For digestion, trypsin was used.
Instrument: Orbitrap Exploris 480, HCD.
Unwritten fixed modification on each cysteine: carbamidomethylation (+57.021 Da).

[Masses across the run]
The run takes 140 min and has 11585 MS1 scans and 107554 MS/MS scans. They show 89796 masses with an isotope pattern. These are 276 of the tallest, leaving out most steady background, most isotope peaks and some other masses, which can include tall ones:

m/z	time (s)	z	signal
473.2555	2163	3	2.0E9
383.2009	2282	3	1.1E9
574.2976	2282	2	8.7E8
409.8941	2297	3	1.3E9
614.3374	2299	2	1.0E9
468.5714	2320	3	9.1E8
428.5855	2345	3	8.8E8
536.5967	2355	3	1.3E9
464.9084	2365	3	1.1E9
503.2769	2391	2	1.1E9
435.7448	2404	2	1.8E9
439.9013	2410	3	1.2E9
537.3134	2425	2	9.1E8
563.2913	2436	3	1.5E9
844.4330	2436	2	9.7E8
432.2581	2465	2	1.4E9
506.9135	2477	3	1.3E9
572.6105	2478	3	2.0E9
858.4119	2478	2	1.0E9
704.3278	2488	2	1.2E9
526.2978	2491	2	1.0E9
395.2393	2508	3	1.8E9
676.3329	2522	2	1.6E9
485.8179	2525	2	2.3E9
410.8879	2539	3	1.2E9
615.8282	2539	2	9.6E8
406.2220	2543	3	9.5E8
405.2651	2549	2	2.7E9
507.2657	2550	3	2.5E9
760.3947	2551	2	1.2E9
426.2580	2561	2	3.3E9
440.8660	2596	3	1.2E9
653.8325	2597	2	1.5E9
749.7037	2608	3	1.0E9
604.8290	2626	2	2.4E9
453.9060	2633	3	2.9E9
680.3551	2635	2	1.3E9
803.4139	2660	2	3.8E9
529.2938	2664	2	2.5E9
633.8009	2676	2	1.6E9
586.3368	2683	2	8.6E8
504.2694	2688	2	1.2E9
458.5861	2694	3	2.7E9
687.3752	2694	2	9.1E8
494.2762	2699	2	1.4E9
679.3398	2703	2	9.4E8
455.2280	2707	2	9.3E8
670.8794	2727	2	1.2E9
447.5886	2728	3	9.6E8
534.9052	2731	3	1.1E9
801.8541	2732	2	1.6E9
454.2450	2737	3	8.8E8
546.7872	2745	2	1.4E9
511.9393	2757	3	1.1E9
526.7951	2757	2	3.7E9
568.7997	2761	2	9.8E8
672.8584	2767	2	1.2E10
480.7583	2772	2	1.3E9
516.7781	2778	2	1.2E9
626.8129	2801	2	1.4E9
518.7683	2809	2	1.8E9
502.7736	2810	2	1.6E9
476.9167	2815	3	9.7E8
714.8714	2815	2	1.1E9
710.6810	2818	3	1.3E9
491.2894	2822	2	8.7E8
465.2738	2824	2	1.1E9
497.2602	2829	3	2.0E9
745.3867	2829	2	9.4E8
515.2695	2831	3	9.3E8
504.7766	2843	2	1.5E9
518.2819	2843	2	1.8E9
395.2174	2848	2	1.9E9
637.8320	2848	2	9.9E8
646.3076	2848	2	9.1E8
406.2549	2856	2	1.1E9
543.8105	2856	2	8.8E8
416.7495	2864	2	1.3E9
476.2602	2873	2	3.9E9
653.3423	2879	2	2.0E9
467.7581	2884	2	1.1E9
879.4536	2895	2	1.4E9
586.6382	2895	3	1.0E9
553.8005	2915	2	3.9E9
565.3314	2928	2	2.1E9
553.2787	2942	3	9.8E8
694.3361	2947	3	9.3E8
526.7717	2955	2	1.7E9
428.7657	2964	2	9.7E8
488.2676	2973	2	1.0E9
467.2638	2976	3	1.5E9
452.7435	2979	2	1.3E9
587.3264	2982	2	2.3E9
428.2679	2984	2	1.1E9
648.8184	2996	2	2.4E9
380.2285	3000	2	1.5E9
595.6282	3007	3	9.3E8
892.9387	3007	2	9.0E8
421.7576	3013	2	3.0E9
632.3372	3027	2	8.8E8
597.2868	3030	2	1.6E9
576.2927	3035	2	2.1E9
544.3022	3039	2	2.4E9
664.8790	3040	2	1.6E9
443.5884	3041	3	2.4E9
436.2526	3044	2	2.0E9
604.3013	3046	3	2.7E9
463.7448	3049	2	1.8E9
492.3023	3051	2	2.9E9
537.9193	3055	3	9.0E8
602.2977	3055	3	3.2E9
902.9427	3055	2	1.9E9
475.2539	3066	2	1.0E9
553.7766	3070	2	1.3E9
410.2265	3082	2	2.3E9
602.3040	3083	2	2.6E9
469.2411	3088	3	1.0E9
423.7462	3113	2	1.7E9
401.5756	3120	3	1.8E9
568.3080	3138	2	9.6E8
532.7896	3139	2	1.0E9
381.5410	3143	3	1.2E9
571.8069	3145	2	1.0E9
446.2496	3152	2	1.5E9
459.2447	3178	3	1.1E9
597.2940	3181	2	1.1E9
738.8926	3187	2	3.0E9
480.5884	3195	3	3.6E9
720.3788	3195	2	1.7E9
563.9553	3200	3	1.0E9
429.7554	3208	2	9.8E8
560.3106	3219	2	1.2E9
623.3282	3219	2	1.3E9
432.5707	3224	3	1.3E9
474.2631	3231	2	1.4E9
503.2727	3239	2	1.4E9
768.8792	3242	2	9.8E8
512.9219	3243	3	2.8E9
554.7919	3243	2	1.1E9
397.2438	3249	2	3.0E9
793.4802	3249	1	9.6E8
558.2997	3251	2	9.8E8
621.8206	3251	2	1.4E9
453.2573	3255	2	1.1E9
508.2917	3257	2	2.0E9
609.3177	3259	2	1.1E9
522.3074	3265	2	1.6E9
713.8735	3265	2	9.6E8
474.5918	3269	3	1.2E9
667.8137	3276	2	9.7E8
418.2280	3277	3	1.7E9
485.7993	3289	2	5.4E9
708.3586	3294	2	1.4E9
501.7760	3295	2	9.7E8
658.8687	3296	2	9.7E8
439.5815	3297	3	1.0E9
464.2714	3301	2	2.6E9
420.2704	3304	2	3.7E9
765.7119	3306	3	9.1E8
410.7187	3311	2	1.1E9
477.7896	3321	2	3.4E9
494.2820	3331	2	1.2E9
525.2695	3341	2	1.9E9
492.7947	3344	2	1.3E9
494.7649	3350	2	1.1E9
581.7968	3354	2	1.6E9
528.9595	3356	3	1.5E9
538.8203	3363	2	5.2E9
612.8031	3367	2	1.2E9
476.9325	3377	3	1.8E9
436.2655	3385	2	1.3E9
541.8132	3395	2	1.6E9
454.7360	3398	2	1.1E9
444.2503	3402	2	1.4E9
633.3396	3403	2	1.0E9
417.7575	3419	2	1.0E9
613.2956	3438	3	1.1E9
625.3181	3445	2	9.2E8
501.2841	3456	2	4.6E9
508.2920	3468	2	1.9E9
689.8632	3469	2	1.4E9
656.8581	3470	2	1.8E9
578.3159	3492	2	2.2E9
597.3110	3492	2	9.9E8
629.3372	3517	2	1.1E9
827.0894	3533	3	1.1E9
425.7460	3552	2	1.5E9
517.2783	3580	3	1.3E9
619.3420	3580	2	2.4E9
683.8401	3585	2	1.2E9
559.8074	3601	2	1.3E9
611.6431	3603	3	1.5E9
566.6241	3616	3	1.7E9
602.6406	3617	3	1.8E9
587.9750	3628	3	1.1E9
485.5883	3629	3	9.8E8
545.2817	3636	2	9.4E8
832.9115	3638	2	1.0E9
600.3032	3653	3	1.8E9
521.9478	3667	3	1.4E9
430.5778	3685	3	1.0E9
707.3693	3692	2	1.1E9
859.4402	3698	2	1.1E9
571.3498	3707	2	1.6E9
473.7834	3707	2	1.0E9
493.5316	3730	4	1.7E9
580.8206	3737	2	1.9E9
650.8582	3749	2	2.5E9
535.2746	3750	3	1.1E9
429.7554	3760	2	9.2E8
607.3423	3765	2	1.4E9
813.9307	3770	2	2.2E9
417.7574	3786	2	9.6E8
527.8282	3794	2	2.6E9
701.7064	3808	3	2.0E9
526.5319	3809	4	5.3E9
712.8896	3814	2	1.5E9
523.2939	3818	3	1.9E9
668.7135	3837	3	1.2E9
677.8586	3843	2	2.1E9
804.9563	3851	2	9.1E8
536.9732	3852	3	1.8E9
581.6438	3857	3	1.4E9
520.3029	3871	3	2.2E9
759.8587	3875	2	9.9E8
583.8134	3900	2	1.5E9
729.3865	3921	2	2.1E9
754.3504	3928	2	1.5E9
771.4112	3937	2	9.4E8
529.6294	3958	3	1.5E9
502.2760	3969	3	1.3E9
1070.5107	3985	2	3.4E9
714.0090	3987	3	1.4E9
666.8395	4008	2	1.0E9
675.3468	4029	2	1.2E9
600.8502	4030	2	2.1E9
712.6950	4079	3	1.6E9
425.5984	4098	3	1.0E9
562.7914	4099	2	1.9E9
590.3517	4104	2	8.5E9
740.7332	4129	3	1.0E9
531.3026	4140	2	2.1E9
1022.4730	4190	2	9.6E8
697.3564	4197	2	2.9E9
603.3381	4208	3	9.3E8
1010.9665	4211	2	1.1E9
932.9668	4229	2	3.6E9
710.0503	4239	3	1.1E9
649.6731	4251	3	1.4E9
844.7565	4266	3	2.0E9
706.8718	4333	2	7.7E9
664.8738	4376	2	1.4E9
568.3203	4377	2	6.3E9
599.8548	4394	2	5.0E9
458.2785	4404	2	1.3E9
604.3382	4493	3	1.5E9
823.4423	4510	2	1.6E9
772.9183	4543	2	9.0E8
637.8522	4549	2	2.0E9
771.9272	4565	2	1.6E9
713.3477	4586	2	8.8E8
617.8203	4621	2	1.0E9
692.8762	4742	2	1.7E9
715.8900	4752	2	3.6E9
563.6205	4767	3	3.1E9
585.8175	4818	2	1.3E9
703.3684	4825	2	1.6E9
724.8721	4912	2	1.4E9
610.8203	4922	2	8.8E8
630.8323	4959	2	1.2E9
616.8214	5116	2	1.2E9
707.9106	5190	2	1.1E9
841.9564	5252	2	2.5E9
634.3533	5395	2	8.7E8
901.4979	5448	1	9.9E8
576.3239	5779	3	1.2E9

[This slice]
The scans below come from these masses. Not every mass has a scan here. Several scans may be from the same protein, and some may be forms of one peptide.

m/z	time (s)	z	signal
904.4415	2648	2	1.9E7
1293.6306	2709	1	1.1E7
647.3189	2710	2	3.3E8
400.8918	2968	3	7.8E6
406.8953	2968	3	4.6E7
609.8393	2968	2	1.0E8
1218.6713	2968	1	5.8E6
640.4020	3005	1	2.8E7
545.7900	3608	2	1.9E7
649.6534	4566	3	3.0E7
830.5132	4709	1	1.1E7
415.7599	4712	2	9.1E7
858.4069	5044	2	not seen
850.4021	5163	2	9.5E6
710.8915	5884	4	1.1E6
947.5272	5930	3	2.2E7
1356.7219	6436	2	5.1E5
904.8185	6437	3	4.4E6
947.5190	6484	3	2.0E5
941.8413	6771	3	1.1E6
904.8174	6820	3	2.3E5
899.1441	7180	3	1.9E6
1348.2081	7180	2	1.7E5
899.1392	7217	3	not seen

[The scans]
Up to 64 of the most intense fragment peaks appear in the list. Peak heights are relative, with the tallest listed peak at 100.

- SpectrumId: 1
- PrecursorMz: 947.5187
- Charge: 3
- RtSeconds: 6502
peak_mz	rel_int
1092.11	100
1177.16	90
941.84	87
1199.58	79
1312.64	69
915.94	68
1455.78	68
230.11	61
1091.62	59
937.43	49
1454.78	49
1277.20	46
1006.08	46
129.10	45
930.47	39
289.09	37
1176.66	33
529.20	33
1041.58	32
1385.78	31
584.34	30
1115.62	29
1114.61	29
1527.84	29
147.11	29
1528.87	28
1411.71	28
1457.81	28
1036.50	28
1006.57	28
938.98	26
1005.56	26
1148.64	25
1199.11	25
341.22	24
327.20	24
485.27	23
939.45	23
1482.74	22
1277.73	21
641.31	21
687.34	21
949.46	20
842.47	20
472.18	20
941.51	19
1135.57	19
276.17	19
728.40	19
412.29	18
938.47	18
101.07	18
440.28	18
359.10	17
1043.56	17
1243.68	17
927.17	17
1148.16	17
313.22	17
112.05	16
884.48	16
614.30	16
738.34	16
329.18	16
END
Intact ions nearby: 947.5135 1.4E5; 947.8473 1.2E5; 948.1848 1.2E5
Ions assigned:
147.11	y1
1043.56	y10
1114.61	y11
1385.78	y14
1527.84	y16
1005.56	y21^2+
1091.62	y23^2+
1148.16	y24^2+
1176.66	y25^2+
289.09	b2
1455.78	b15
129.10	y1-H2O
359.10	b3-NH3
472.18	b4-NH3
529.20	b5-NH3
641.31	b6-H2O
101.07	a1
941.51	prec-H2O^3+
941.84	prec-NH3^3+
230.11	TAG internal
327.20	AIAA internal
1177.16	y25^2+ isotope
What it could be:
- QCSLGITAGQLAIAAGTIANSGVNPVTKK - 90%

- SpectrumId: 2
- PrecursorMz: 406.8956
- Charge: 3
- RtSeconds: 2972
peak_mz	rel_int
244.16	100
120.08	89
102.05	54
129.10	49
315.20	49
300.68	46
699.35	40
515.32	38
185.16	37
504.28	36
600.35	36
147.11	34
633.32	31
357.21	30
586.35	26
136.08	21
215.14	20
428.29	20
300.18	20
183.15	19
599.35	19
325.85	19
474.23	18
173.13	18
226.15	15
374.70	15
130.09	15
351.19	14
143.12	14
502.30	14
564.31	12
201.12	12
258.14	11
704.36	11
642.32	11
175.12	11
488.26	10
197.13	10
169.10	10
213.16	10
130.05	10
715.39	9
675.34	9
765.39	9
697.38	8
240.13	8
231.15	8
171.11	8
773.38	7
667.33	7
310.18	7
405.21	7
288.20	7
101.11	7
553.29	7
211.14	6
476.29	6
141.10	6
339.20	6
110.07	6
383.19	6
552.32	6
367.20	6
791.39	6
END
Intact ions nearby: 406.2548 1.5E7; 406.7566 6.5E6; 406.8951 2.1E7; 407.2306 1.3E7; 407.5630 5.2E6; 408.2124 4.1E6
Ions assigned:
147.11	y1
244.16	y2
315.20	y3
428.29	y4
515.32	y5
586.35	y6
258.14	b2
357.21	b3
504.28	b4
633.32	b5
704.36	b6
791.39	b7
488.26	b9^2+
129.10	y1-H2O
130.09	y1-NH3
226.15	y2-H2O
240.13	b2-H2O
339.20	b3-H2O
773.38	b7-H2O
101.11	a1
476.29	a4
141.10	AP-CO internal
169.10	AP internal
173.13	SL-CO internal
201.12	SL internal
102.05	immonium E
120.08	immonium F
What it could be:
- KEVFEASLAPK - 99%

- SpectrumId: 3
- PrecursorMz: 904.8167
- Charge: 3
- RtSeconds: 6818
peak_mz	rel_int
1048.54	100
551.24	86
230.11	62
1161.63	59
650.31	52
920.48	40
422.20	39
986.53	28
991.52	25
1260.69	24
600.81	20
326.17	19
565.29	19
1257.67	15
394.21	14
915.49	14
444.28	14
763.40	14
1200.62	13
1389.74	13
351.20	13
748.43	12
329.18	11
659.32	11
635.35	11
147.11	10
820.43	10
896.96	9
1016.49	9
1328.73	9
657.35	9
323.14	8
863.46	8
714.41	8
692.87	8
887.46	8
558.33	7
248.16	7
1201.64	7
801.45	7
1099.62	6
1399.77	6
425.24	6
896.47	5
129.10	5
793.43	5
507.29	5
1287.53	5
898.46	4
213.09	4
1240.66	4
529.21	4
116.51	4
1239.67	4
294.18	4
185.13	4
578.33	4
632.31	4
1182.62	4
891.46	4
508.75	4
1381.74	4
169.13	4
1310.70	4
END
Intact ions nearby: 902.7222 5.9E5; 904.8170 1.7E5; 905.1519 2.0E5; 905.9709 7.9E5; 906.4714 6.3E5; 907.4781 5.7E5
Ions assigned:
147.11	y1
248.16	y2
444.28	y4
558.33	y5
714.41	y7
801.45	y8
915.49	y9
986.53	y10
1099.62	y11
1257.67	y13
1328.73	y14
1399.77	y15
659.32	b6
1016.49	b10
1200.62	b12
129.10	y1-H2O
898.46	y9-NH3
1239.67	y13-H2O
1240.66	y13-NH3
1310.70	y14-H2O
1381.74	y15-H2O
529.21	b5-NH3
What it could be:
- QCSLGITAGQLAIAAGTIANSGVNPVTK - 99%

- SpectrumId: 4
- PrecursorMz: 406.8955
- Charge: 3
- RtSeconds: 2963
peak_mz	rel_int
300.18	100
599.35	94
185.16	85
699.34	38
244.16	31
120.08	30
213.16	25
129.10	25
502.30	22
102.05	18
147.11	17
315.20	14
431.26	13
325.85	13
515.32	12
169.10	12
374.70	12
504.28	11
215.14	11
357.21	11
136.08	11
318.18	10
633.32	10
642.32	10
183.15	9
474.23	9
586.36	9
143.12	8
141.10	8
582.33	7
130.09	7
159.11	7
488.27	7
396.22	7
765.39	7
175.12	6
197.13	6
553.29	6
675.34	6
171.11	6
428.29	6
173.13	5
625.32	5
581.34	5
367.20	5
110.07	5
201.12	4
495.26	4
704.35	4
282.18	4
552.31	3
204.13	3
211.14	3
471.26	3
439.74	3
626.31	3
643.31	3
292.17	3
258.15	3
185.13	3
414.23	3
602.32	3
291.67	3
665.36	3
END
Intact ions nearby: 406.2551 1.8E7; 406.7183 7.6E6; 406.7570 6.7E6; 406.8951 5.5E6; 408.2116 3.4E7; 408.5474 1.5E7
The same precursor as scan 2 and at about the same time. The peaks in common include that scan's b5, b9^2+, y1, y2, y3, y4, y5 and y6.
Ions assigned:
147.11	y1
244.16	y2
315.20	y3
428.29	y4
515.32	y5
586.36	y6
258.15	b2
357.21	b3
504.28	b4
633.32	b5
488.27	b9^2+
129.10	y1-H2O
130.09	y1-NH3
282.18	LAP internal
102.05	immonium E
120.08	immonium F
What it could be:
- KEVFEASLAPK - 99%
Apparently also in the isolation window: LGFQGYK [z=2] - b2 171.11, y3 367.20, y4 495.26, y5 642.32, y6 699.34

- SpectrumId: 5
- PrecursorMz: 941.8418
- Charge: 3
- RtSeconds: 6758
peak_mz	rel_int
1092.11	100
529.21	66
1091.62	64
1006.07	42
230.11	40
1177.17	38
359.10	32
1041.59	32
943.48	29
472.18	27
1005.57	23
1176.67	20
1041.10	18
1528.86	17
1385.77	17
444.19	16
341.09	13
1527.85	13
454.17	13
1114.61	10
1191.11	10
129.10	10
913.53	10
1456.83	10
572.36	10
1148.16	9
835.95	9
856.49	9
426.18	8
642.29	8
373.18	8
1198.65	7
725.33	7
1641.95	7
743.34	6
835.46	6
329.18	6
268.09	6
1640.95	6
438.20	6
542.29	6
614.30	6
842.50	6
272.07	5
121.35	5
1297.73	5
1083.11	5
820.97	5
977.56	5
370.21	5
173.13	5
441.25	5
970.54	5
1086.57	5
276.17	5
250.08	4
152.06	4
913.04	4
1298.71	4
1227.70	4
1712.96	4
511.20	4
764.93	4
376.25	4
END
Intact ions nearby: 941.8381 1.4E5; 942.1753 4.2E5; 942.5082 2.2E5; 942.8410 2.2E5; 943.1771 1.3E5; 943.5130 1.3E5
Compared with scan 1, this peptide measures about 17.03 Da lighter. The peaks in common include that scan's y11, y14, y16, y21^2+, y23^2+, y24^2+ and y25^2+. Moved by the same mass: that scan's b2 to 272.07.
Ions assigned:
376.25	y3
842.50	y8
1114.61	y11
1227.70	y12
1385.77	y14
1456.83	y15
1527.85	y16
1640.95	y17
820.97	y17^2+
856.49	y18^2+
913.04	y19^2+
1005.57	y21^2+
1041.10	y22^2+
1091.62	y23^2+
1148.16	y24^2+
1176.67	y25^2+
272.07	b2
359.10	b3
472.18	b4
529.21	b5
642.29	b6
743.34	b7
129.10	y1-H2O
1083.11	y23-NH3^2+
341.09	b3-H2O
454.17	b4-H2O
511.20	b5-H2O
725.33	b7-H2O
444.19	a4
614.30	a6
230.11	TAG internal
370.21	AGQL internal
1006.07	y21^2+ isotope
1092.11	y23^2+ isotope
1177.17	y25^2+ isotope
1528.86	y16 isotope
1641.95	y17 isotope
What it could be:
- [-17.0265]-QCSLGITAGQLAIAAGTIANSGVNPVTKK - 99%

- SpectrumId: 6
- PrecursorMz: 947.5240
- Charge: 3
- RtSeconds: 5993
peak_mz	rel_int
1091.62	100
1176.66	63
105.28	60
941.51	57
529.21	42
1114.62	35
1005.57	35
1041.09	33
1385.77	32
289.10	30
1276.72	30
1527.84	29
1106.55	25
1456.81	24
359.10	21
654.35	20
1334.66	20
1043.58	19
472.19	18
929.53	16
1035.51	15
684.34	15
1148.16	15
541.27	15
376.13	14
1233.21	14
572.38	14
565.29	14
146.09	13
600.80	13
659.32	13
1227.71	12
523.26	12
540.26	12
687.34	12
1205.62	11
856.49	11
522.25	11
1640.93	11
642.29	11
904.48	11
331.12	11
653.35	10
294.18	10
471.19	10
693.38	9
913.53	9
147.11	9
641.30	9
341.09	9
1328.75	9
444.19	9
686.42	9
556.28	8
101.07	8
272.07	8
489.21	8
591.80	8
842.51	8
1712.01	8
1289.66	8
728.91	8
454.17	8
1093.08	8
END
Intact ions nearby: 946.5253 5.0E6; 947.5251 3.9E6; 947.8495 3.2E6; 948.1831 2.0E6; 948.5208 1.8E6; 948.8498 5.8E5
Same precursor as scan 1, but 8 min earlier. Shared peaks include scan 1's y10, y11, y14, y16, y21^2+, y23^2+, y24^2+ and y25^2+.
Ions assigned:
147.11	y1
572.38	y5
686.42	y6
842.51	y8
929.53	y9
1043.58	y10
1114.62	y11
1227.71	y12
1328.75	y13
1385.77	y14
693.38	y14^2+
1456.81	y15
728.91	y15^2+
1527.84	y16
1640.93	y17
856.49	y18^2+
1005.57	y21^2+
1041.09	y22^2+
1091.62	y23^2+
1148.16	y24^2+
1176.66	y25^2+
1233.21	y26^2+
1276.72	y27^2+
289.10	b2
376.13	b3
489.21	b4
659.32	b6
272.07	b2-NH3
359.10	b3-NH3
472.19	b4-NH3
529.21	b5-NH3
642.29	b6-NH3
101.07	a1
941.51	prec-H2O^3+
What it could be:
- QCSLGITAGQLAIAAGTIANSGVNPVTKK - 90%
Apparently also in the isolation window: SNEMVEVAMSDISNQLK [z=2] - b3 331.12, y8 904.48, y9 1035.51, y10 1106.55, y11 1205.62, y12 1334.66

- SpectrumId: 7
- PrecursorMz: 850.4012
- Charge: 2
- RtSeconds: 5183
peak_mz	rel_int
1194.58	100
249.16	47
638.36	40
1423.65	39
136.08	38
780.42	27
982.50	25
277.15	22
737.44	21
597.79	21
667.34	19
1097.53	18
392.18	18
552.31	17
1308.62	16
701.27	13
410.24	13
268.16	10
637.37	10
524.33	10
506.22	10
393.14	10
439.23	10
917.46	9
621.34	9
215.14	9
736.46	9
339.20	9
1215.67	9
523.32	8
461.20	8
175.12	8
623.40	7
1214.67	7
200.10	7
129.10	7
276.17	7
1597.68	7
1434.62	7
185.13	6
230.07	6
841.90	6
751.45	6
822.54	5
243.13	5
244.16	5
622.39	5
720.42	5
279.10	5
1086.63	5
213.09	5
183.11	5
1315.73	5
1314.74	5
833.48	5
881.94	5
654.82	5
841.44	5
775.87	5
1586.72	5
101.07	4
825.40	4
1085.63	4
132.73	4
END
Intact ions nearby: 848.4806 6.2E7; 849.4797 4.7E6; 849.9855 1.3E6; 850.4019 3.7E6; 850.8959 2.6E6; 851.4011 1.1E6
Ions assigned:
175.12	y1
276.17	y2
439.23	y3
552.31	y4
667.34	y5
780.42	y6
982.50	y8
1097.53	y9
1194.58	y10
597.79	y10^2+
1308.62	y11
654.82	y11^2+
1423.65	y12
1586.72	y13
277.15	b2
392.18	b3
506.22	b4
701.27	b6-NH3
249.16	a2
185.13	AL internal
213.09	PD internal
279.10	YD internal
136.08	immonium Y
What it could be:
- IYDNPDMALDLYTR - 99%

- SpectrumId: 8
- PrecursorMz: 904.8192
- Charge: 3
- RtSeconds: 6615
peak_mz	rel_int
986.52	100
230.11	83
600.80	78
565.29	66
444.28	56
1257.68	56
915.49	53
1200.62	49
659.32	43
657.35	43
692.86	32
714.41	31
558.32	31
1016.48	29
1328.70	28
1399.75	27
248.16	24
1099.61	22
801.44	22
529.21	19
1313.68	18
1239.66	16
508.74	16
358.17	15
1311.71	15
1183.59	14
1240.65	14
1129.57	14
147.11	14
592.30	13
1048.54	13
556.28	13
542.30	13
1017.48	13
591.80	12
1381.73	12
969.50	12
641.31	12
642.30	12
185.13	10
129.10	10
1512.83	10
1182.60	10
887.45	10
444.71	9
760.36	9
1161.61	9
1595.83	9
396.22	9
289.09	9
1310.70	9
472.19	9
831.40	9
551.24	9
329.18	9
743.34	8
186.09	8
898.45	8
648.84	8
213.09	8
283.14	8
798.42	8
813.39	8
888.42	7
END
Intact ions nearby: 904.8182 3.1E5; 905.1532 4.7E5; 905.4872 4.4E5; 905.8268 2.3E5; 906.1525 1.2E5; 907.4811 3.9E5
The same precursor as scan 3, but 3 min earlier. The peaks in common include that scan's y7, y8, y9, y10, y11, y13, y14 and y15.
Ions assigned:
147.11	y1
248.16	y2
444.28	y4
558.32	y5
714.41	y7
801.44	y8
915.49	y9
986.52	y10
1099.61	y11
1257.68	y13
1328.70	y14
1399.75	y15
1512.83	y16
289.09	b2
659.32	b6
760.36	b7
831.40	b8
888.42	b9
1016.48	b10
1129.57	b11
1200.62	b12
1313.68	b13
129.10	y1-H2O
898.45	y9-NH3
969.50	y10-NH3
1239.66	y13-H2O
1240.65	y13-NH3
1310.70	y14-H2O
1381.73	y15-H2O
472.19	b4-NH3
529.21	b5-NH3
641.31	b6-H2O
642.30	b6-NH3
743.34	b7-NH3
813.39	b8-H2O
1182.60	b12-H2O
1595.83	b17-H2O
185.13	LA internal
186.09	GQ internal
230.11	TAG internal
358.17	TAGQ internal
1183.59	b12-H2O isotope
What it could be:
- QCSLGITAGQLAIAAGTIANSGVNPVTK - 99%

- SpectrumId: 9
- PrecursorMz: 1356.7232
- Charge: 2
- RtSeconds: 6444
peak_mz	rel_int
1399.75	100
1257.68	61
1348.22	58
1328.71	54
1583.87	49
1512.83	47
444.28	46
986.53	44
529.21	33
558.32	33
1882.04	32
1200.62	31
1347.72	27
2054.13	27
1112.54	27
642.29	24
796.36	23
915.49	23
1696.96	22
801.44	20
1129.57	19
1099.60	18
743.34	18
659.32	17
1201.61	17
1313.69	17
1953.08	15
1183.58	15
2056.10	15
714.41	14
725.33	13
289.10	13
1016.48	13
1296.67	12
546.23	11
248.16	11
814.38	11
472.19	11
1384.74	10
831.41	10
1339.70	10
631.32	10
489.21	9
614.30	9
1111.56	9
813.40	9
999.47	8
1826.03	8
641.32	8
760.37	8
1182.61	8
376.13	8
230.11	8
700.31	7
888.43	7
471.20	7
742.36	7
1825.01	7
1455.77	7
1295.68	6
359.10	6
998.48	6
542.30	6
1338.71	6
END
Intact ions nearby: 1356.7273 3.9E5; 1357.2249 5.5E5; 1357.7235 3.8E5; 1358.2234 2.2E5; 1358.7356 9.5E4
The same neutral mass as scan 3, in a different charge state, but 6 min earlier. Recurring here: scan 3's y7, y8, y9, y10, y11, y13, y14 and y15.
Ions assigned:
248.16	y2
444.28	y4
558.32	y5
714.41	y7
801.44	y8
915.49	y9
986.53	y10
1099.60	y11
1257.68	y13
1328.71	y14
1399.75	y15
1512.83	y16
1583.87	y17
1696.96	y18
1825.01	y19
1882.04	y20
1953.08	y21
2054.13	y22
289.10	b2
376.13	b3
489.21	b4
546.23	b5
659.32	b6
760.37	b7
831.41	b8
888.43	b9
1016.48	b10
1129.57	b11
1313.69	b13
1384.74	b14
1455.77	b15
359.10	b3-NH3
471.20	b4-H2O
472.19	b4-NH3
529.21	b5-NH3
642.29	b6-NH3
742.36	b7-H2O
743.34	b7-NH3
813.40	b8-H2O
814.38	b8-NH3
998.48	b10-H2O
999.47	b10-NH3
1111.56	b11-H2O
1112.54	b11-NH3
1182.61	b12-H2O
1183.58	b12-NH3
1295.68	b13-H2O
1296.67	b13-NH3
631.32	a6
1347.72	prec-H2O^2+
1348.22	prec-NH3^2+
230.11	TAG internal
What it could be:
- QCSLGITAGQLAIAAGTIANSGVNPVTK - 99%

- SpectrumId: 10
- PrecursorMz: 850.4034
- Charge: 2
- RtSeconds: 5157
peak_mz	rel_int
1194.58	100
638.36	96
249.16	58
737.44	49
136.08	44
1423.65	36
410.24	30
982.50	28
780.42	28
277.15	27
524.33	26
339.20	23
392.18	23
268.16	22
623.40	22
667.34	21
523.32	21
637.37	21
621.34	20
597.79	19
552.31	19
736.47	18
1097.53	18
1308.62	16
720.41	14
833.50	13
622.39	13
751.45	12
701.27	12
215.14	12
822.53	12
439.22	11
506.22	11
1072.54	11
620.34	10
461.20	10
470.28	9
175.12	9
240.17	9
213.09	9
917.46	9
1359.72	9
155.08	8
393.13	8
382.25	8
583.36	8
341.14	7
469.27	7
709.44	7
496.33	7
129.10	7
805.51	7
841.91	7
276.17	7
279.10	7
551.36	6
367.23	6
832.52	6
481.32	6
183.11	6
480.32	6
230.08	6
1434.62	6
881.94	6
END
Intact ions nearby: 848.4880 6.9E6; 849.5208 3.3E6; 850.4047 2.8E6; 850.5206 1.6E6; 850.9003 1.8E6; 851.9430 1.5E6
The same precursor as scan 7 and at about the same time. The peaks in common include scan 7's y5, y6, y8, y9, y10, y10^2+, y11 and y12.
Ions assigned:
175.12	y1
276.17	y2
552.31	y4
667.34	y5
780.42	y6
982.50	y8
1097.53	y9
1194.58	y10
597.79	y10^2+
1308.62	y11
1423.65	y12
277.15	b2
392.18	b3
506.22	b4
701.27	b6-NH3
249.16	a2
213.09	PD internal
230.08	DN internal
279.10	YD internal
136.08	immonium Y
What it could be:
- IYDNPDMALDLYTR - 99%

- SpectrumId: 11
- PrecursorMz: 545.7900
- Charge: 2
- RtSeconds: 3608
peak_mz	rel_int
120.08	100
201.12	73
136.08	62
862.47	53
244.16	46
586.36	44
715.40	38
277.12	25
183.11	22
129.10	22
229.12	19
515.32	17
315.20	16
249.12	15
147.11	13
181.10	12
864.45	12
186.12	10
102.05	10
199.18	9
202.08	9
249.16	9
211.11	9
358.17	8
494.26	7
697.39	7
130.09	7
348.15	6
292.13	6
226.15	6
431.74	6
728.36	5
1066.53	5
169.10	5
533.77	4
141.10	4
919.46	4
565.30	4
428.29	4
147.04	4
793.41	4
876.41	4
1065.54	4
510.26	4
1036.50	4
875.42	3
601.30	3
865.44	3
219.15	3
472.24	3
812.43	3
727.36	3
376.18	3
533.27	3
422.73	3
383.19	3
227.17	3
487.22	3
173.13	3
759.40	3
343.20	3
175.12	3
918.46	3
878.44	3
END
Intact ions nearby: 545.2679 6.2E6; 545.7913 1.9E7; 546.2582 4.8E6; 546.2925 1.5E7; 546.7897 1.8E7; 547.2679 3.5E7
Compared with scan 4, the neutral mass is about 128.10 Da lighter. Recurring here: scan 4's y1, y2, y3, y4, y5 and y6. Moved by the same mass: that scan's b3 to 229.12 (b2 here), b4 to 376.18 (b3 here).
Ions assigned:
147.11	y1
244.16	y2
315.20	y3
428.29	y4
515.32	y5
586.36	y6
715.40	y7
862.47	y8
431.74	y8^2+
229.12	b2
376.18	b3
129.10	y1-H2O
130.09	y1-NH3
226.15	y2-H2O
249.16	y5-H2O^2+
697.39	y7-H2O
422.73	y8-H2O^2+
211.11	b2-H2O
358.17	b3-H2O
487.22	b4-H2O
102.05	a1
201.12	a2
141.10	AP-CO internal
169.10	AP internal
249.12	FE-CO internal
277.12	FE internal
343.20	ASLA internal
348.15	FEA internal
120.08	immonium F
What it could be:
- EVFEASLAPK - 99%

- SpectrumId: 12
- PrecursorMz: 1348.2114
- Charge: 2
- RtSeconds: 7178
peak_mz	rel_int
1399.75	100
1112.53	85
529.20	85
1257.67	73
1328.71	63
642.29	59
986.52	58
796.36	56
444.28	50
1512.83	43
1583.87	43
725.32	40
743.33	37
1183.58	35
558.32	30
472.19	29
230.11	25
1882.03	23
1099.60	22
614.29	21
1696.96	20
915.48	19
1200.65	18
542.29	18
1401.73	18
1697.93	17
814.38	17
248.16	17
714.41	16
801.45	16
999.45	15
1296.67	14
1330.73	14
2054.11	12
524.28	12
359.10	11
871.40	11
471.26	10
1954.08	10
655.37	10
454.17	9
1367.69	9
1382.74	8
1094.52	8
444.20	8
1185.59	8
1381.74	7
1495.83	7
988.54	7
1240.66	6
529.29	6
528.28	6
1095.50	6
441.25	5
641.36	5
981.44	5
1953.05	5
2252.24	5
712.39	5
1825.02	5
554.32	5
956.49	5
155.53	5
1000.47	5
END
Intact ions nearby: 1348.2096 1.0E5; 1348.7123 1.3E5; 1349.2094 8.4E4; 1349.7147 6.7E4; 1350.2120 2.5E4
Relative to scan 3, this peptide measures about 17.02 Da lighter. Recurring here: that scan's y7, y8, y9, y10, y11, y13, y14 and y15. Shifted by that mass: that scan's b10 to 999.45, b12 to 1183.58.
Ions assigned:
248.16	y2
444.28	y4
558.32	y5
714.41	y7
801.45	y8
915.48	y9
986.52	y10
1099.60	y11
1200.65	y12
1257.67	y13
1328.71	y14
1399.75	y15
1512.83	y16
1583.87	y17
1696.96	y18
1825.02	y19
1882.03	y20
1953.05	y21
2054.11	y22
359.10	b3
472.19	b4
529.20	b5
642.29	b6
743.33	b7
814.38	b8
871.40	b9
999.45	b10
1112.53	b11
1183.58	b12
1296.67	b13
1367.69	b14
1381.74	y15-H2O
454.17	b4-H2O
725.32	b7-H2O
796.36	b8-H2O
981.44	b10-H2O
1094.52	b11-H2O
1095.50	b11-NH3
614.29	a6
230.11	TAG internal
1382.74	y15-H2O isotope
What it could be:
- [-17.0265]-QCSLGITAGQLAIAAGTIANSGVNPVTK - 99%

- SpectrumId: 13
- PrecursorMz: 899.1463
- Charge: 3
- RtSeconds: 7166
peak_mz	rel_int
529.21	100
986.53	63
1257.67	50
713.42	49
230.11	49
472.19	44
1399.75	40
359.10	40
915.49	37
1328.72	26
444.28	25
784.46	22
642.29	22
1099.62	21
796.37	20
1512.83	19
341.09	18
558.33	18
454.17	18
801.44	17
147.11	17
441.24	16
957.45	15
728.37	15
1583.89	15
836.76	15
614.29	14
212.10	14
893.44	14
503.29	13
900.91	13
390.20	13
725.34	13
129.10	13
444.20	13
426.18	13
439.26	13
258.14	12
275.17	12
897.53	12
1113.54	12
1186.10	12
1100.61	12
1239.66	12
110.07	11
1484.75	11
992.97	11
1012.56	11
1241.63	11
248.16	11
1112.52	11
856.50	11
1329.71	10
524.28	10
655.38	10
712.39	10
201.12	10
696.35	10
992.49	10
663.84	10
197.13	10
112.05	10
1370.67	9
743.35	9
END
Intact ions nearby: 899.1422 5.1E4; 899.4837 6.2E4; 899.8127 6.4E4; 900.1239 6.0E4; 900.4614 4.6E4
Same neutral mass as scan 12, at another charge and at about the same time. Recurring here: scan 12's y9, y10, y11, y13, y14, y15, y16 and y17.
Ions assigned:
147.11	y1
248.16	y2
444.28	y4
558.33	y5
801.44	y8
915.49	y9
986.53	y10
1099.62	y11
1257.67	y13
1328.72	y14
1399.75	y15
1512.83	y16
1583.89	y17
359.10	b3
472.19	b4
529.21	b5
642.29	b6
743.35	b7
1112.52	b11
129.10	y1-H2O
1239.66	y13-H2O
341.09	b3-H2O
454.17	b4-H2O
725.34	b7-H2O
796.37	b8-H2O
197.13	PV internal
212.10	NP internal
230.11	TAG internal
258.14	SLG internal
What it could be:
- [-17.0265]-QCSLGITAGQLAIAAGTIANSGVNPVTK - 90%
Apparently also in the isolation window: TSHEIQKIEM[+15.9949]LENDDLAPLIDQK [z=3] - y2 275.17, y3 390.20, y6 713.42, y7 784.46, y11 1241.63, y12 1370.67

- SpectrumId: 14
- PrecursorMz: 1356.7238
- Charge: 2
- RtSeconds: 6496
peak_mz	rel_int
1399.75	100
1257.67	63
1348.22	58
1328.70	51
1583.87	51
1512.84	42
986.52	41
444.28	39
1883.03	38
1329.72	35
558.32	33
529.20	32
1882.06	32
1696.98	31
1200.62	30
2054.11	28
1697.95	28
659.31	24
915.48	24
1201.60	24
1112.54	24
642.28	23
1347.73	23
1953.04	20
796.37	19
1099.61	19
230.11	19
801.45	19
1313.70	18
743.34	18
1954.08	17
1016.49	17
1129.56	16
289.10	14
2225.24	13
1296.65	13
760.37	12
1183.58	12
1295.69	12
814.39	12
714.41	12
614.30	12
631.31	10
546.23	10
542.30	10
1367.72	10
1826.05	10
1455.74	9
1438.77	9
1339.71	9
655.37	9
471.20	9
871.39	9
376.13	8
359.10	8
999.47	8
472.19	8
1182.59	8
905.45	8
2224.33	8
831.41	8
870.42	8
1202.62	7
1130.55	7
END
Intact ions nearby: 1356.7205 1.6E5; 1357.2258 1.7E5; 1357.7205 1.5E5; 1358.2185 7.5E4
The same precursor as scan 9. The peaks in common include scan 9's y13, y14, y15, y16, y17, y18, y20 and y22.
Ions assigned:
444.28	y4
558.32	y5
714.41	y7
801.45	y8
915.48	y9
986.52	y10
1099.61	y11
1257.67	y13
1328.70	y14
1399.75	y15
1512.84	y16
1583.87	y17
1696.98	y18
1882.06	y20
2054.11	y22
289.10	b2
376.13	b3
546.23	b5
659.31	b6
760.37	b7
831.41	b8
1016.49	b10
1129.56	b11
1200.62	b12
1313.70	b13
1455.74	b15
359.10	b3-NH3
471.20	b4-H2O
472.19	b4-NH3
529.20	b5-NH3
642.28	b6-NH3
743.34	b7-NH3
814.39	b8-NH3
870.42	b9-H2O
871.39	b9-NH3
999.47	b10-NH3
1112.54	b11-NH3
1182.59	b12-H2O
1183.58	b12-NH3
1295.69	b13-H2O
1296.65	b13-NH3
1367.72	b14-NH3
1347.73	prec-H2O^2+
1348.22	prec-NH3^2+
230.11	TAG internal
What it could be:
- QCSLGITAGQLAIAAGTIANSGVNPVTK - 99%

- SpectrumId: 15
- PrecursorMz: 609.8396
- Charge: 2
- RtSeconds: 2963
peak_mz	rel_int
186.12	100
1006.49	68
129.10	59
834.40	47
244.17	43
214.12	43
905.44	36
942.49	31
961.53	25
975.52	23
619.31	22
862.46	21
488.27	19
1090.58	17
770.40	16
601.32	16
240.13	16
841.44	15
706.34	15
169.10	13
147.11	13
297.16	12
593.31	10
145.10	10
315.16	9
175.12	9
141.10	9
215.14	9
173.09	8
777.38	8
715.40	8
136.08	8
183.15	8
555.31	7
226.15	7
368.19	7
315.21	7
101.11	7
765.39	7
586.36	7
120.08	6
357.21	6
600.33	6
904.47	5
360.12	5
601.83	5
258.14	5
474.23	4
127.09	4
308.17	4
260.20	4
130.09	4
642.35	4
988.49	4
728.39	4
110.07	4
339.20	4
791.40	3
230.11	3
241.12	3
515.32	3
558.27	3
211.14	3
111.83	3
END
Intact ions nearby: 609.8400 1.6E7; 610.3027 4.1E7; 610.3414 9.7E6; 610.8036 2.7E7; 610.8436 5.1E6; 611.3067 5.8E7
The same neutral mass as scan 4, in a different charge state and at about the same time. Recurring here: that scan's b2, b3, b9^2+, y1, y2, y3, y5 and y6.
Ions assigned:
147.11	y1
244.17	y2
315.21	y3
515.32	y5
586.36	y6
715.40	y7
862.46	y8
961.53	y9
1090.58	y10
258.14	b2
357.21	b3
791.40	b7
904.47	b8
975.52	b9
488.27	b9^2+
129.10	y1-H2O
130.09	y1-NH3
226.15	y2-H2O
240.13	b2-H2O
241.12	b2-NH3
339.20	b3-H2O
101.11	a1
120.08	immonium F
What it could be:
- KEVFEASLAPK - 99%
Apparently also in the isolation window: NVTAGASPM[+15.9949]DIK [z=2] - b2 214.12, y2 260.20, b3 315.16, y5 619.31, y6 706.34, y7 777.38, y8 834.40, y9 905.44, y10 1006.49

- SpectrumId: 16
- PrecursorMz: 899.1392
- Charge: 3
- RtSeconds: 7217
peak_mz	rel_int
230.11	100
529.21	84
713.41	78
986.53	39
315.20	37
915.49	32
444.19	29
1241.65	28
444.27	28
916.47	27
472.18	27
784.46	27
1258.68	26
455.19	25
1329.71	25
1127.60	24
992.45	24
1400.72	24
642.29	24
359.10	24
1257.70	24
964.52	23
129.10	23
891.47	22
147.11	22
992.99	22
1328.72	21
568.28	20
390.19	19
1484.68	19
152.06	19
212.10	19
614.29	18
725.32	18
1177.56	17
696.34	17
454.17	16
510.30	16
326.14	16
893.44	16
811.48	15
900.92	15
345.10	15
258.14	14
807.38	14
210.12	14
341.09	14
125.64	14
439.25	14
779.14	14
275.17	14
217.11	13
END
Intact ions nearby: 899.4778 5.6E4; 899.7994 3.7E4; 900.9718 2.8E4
The same neutral mass as scan 12, in a different charge state. Recurring here: that scan's b4, b5, b6, y4, y9, y10, y13 and y14.
Ions assigned:
147.11	y1
444.27	y4
915.49	y9
986.53	y10
1257.70	y13
1328.72	y14
359.10	b3
472.18	b4
529.21	b5
642.29	b6
129.10	y1-H2O
341.09	b3-H2O
725.32	b7-H2O
444.19	a4
230.11	TAG internal
What it could be:
- [-17.0265]-QCSLGITAGQLAIAAGTIANSGVNPVTK - 90%

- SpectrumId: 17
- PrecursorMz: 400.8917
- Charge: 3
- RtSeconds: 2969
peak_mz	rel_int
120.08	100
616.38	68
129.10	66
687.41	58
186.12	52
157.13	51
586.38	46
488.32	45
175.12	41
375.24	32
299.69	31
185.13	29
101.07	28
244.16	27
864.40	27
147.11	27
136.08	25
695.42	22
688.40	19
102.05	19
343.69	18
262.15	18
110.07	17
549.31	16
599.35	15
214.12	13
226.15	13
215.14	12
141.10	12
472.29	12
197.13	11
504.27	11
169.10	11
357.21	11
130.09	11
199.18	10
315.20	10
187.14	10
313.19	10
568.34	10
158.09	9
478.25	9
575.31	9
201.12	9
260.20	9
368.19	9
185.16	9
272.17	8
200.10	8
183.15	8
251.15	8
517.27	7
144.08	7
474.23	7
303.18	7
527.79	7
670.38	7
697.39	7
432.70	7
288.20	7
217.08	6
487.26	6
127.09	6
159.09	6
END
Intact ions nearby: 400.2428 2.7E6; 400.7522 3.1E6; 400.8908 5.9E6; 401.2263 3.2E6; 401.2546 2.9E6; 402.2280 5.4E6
Ions assigned:
147.11	y1
244.16	y2
315.20	y3
568.34	y6
697.39	y7
357.21	b3
504.27	b4
527.79	b10^2+
129.10	y1-H2O
130.09	y1-NH3
226.15	y2-H2O
487.26	b4-NH3
102.05	immonium E
120.08	immonium F
What it could be:
- KEVFEAS[-18.0106]LAPK - 40%
- KEVFE[-18.0106]ASLAPK - 10%
These differ only in where the modification sits.

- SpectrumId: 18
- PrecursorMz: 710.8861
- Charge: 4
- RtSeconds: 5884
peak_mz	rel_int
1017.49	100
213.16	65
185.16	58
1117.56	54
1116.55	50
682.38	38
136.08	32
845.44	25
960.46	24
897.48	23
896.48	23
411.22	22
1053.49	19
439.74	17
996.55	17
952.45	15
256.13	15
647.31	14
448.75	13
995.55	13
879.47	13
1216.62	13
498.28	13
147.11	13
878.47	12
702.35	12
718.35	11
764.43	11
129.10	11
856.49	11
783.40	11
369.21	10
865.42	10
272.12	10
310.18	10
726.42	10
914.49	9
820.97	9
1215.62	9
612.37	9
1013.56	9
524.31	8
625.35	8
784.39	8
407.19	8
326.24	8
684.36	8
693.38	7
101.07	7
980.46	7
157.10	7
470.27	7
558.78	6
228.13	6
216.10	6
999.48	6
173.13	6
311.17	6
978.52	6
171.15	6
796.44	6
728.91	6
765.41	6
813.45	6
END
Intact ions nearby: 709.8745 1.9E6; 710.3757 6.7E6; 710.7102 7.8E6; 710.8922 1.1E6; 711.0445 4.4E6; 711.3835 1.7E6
Same neutral mass as scan 6, at another charge, but 2 min earlier. The peaks in common include that scan's y1, y15^2+ and y18^2+.
Ions assigned:
147.11	y1
728.91	y15^2+
764.43	y16^2+
820.97	y17^2+
856.49	y18^2+
129.10	y1-H2O
101.07	a1
What it could be:
- QCSLGITAGQLAIAAGTIANSGVNPVTKK - 60%
Apparently also in the isolation window: IVISQANSTVVGDYGTITYK [z=3] - b2 213.16, y2 310.18, b3 326.24, y3 411.22, y5 625.35, y6 682.38, b7 726.42, b8 813.45, y7 845.44, b9 914.49, y8 960.46, b10 1013.56, y9 1017.49, y10 1116.55, y11 1215.62

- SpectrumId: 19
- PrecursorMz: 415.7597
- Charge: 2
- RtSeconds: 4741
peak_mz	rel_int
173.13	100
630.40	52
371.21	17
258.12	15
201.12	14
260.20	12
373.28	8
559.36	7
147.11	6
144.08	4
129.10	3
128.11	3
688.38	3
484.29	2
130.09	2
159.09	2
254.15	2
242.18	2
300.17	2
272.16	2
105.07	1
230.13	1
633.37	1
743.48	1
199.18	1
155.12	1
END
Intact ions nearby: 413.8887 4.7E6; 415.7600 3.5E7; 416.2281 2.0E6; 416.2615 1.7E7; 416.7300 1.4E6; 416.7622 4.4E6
Ions assigned:
147.11	y1
260.20	y2
373.28	y3
559.36	y4
630.40	y5
743.48	y6
201.12	b2
129.10	y1-H2O
130.09	y1-NH3
242.18	y2-H2O
254.15	b3-H2O
173.13	a2
230.13	AW-CO internal
258.12	AW internal
300.17	WL internal
371.21	IAW internal
484.29	IAWL internal
159.09	immonium W
What it could be:
- SIAWLLK - 99%

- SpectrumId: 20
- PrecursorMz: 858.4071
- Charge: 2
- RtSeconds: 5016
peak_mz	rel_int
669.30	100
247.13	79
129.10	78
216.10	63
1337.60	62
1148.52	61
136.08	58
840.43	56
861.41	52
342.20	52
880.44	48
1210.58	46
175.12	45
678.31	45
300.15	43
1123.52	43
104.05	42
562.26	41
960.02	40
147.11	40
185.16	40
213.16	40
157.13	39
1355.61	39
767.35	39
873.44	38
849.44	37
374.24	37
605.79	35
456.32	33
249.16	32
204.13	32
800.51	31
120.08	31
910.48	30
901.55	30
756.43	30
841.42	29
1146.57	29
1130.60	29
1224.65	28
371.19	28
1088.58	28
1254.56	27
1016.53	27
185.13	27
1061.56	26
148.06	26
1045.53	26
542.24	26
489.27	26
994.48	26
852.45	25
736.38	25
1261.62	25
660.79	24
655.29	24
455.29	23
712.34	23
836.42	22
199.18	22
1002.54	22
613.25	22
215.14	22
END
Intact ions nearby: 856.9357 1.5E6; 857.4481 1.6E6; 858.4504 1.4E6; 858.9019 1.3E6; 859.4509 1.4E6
Ions assigned:
148.06	y1
247.13	y2
1061.56	y9
767.35	b7
880.44	b8
994.48	b9
1123.52	b10
562.26	b10^2+
1254.56	b11
1355.61	b12
678.31	b12^2+
342.20	y3-H2O
1337.60	b12-H2O
669.30	b12-H2O^2+
104.05	immonium M
What it could be:
- LGGCEHLINEMTIVE with an M+1 precursor - 90%

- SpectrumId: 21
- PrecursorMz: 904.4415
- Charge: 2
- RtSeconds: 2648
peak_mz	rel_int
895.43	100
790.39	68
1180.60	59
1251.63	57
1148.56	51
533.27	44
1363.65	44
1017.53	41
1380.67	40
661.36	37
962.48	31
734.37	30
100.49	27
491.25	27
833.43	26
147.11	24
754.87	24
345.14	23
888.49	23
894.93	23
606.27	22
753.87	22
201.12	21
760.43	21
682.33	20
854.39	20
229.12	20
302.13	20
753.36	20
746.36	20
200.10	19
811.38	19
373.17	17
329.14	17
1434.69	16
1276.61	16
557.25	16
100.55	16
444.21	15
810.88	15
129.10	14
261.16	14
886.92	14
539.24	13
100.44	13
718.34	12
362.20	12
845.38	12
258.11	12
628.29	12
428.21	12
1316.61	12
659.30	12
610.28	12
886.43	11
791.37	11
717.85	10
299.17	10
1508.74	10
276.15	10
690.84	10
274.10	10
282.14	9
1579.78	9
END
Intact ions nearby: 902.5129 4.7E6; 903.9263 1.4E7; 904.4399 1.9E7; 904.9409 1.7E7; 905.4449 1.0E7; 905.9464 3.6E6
Ions assigned:
147.11	y1
261.16	y3
362.20	y4
533.27	y6
661.36	y7
760.43	y8
888.49	y9
1017.53	y10
1180.60	y11
1251.63	y12
1380.67	y13
690.84	y13^2+
1508.74	y14
754.87	y14^2+
1579.78	y15
790.39	y15^2+
229.12	b2
428.21	b4
557.25	b5
628.29	b6
129.10	y1-H2O
1363.65	y13-NH3
682.33	y13-NH3^2+
746.36	y14-NH3^2+
282.14	b3-H2O
539.24	b5-H2O
610.28	b6-H2O
201.12	a2
895.43	prec-H2O^2+
200.10	AQ internal
258.11	QE internal
299.17	VAQ internal
329.14	AQE internal
What it could be:
- EVAQEAYEQVKGNTGGK - 99%
Apparently also in the isolation window: VSDAASQWEVKDGSAEK [z=2] - y2 276.15, b3 302.13, b4 373.17, b5 444.21, y5 491.25, y6 606.27, b7 659.30, y7 734.37, y8 833.43, b8 845.38, y9 962.48, y10 1148.56, y11 1276.61, b12 1316.61, y13 1434.69

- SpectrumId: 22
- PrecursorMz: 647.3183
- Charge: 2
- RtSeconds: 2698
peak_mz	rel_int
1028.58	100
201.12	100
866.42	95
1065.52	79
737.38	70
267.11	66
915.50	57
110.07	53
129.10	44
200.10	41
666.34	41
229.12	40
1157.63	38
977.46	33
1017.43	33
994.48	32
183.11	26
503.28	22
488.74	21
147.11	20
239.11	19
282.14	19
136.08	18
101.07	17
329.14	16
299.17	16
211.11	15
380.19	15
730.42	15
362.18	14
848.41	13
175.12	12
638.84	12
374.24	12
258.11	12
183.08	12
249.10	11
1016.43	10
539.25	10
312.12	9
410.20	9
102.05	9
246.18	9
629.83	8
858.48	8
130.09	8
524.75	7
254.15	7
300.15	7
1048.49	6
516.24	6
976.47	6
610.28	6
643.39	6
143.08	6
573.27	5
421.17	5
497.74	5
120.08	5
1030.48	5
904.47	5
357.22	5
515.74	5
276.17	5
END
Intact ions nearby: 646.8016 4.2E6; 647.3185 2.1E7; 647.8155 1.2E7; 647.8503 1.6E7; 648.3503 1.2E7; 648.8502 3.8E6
Relative to scan 21, this peptide measures about 514.25 Da lighter. Shared peaks include that scan's b2 and y1. Moved by the same mass: scan 21's y8 to 246.18 (y2 here), y9 to 374.24 (y3 here), y10 to 503.28 (y4 here), y11 to 666.34 (y5 here), y12 to 737.38 (y6 here).
Ions assigned:
147.11	y1
246.18	y2
374.24	y3
503.28	y4
666.34	y5
737.38	y6
866.42	y7
994.48	y8
497.74	y8^2+
1065.52	y9
229.12	b2
300.15	b3
129.10	y1-H2O
130.09	y1-NH3
848.41	y7-H2O
976.47	y8-H2O
977.46	y8-NH3
488.74	y8-H2O^2+
1048.49	y9-NH3
524.75	y9-NH3^2+
211.11	b2-H2O
282.14	b3-H2O
410.20	b4-H2O
539.25	b5-H2O
610.28	b6-H2O
102.05	a1
201.12	a2
200.10	AQ internal
258.11	QE internal
299.17	VAQ internal
329.14	AQE internal
421.17	YEQ internal
101.07	immonium Q
136.08	immonium Y
What it could be:
- EVAQEAYEQVK - 99%
Apparently also in the isolation window: HEIGQSAVNALR [z=2] - y1 175.12, b2 267.11, b3 380.19, y6 643.39, y7 730.42, y8 858.48, y9 915.50, y10 1028.58, y11 1157.63

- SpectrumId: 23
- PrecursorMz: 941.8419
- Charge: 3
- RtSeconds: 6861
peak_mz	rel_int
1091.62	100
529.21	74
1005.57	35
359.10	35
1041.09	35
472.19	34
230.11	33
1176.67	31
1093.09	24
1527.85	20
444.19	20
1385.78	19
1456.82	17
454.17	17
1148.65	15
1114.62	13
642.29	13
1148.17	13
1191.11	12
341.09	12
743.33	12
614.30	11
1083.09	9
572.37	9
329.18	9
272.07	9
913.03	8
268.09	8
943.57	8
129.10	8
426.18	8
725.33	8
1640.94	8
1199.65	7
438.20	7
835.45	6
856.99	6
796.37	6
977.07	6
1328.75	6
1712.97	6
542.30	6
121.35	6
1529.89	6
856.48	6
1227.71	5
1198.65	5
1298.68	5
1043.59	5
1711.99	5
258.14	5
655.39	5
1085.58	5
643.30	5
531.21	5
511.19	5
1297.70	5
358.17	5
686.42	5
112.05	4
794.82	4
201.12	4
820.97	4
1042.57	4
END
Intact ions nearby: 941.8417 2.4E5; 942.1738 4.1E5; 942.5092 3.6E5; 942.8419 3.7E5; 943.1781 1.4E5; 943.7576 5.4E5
The same precursor as scan 5, but 2 min later. Recurring here: that scan's y17^2+, y18^2+, y19^2+, y21^2+, y22^2+, y23^2+, y24^2+ and y25^2+.
Ions assigned:
572.37	y5
686.42	y6
1043.59	y10
1114.62	y11
1227.71	y12
1328.75	y13
1385.78	y14
1456.82	y15
1527.85	y16
1640.94	y17
820.97	y17^2+
1711.99	y18
856.48	y18^2+
913.03	y19^2+
977.07	y20^2+
1005.57	y21^2+
1041.09	y22^2+
1091.62	y23^2+
1148.17	y24^2+
1176.67	y25^2+
272.07	b2
359.10	b3
472.19	b4
529.21	b5
642.29	b6
743.33	b7
129.10	y1-H2O
1083.09	y23-NH3^2+
341.09	b3-H2O
454.17	b4-H2O
511.19	b5-H2O
725.33	b7-H2O
796.37	b8-H2O
444.19	a4
614.30	a6
201.12	SL internal
230.11	TAG internal
258.14	SLG internal
358.17	TAGQ internal
What it could be:
- [-17.0265]-QCSLGITAGQLAIAAGTIANSGVNPVTKK - 99%

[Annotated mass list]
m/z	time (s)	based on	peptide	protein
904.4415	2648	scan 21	EVAQEAYEQVKGNTGGK	glsA
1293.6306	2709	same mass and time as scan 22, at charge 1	EVAQEAYEQVK	glsA
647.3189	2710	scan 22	EVAQEAYEQVK	glsA
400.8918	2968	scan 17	KEVFEAS[-18.0106]LAPK (only a guess)	glsA, if the peptide is right
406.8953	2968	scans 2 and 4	KEVFEASLAPK	glsA
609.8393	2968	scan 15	KEVFEASLAPK	glsA
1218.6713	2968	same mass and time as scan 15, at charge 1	KEVFEASLAPK	glsA
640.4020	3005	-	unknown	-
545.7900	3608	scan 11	EVFEASLAPK	glsA
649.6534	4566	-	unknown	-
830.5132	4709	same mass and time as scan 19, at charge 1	SIAWLLK	glsA
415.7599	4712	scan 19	SIAWLLK	glsA
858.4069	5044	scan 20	LGGCEHLINEMTIVE with an M+1 precursor	-
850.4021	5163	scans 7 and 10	IYDNPDMALDLYTR	glsA
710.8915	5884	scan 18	QCSLGITAGQLAIAAGTIANSGVNPVTKK (uncertain)	glsA, if the peptide is right
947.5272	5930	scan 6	QCSLGITAGQLAIAAGTIANSGVNPVTKK	glsA
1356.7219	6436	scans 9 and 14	QCSLGITAGQLAIAAGTIANSGVNPVTK	glsA
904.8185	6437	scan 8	QCSLGITAGQLAIAAGTIANSGVNPVTK	glsA
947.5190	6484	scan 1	QCSLGITAGQLAIAAGTIANSGVNPVTKK	glsA
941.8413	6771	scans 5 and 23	[-17.0265]-QCSLGITAGQLAIAAGTIANSGVNPVTKK	glsA
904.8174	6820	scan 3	QCSLGITAGQLAIAAGTIANSGVNPVTK	glsA
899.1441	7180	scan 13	[-17.0265]-QCSLGITAGQLAIAAGTIANSGVNPVTK	glsA
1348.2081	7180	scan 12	[-17.0265]-QCSLGITAGQLAIAAGTIANSGVNPVTK	glsA
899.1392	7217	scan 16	[-17.0265]-QCSLGITAGQLAIAAGTIANSGVNPVTK	glsA

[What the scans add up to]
- Scans 1, 2, 3, 4, 5, 6, 7, 8, 9, 10, 11, 12, 13, 14, 15, 16, 19, 21, 22 and 23: 8 peptides of Glutaminase (glsA, A0A412XUB3, Bacteroides intestinalis). These scans cover residues 12-28, 174-180 and 185-237 of its 321 residues. Scans 17 and 18 may belong here too.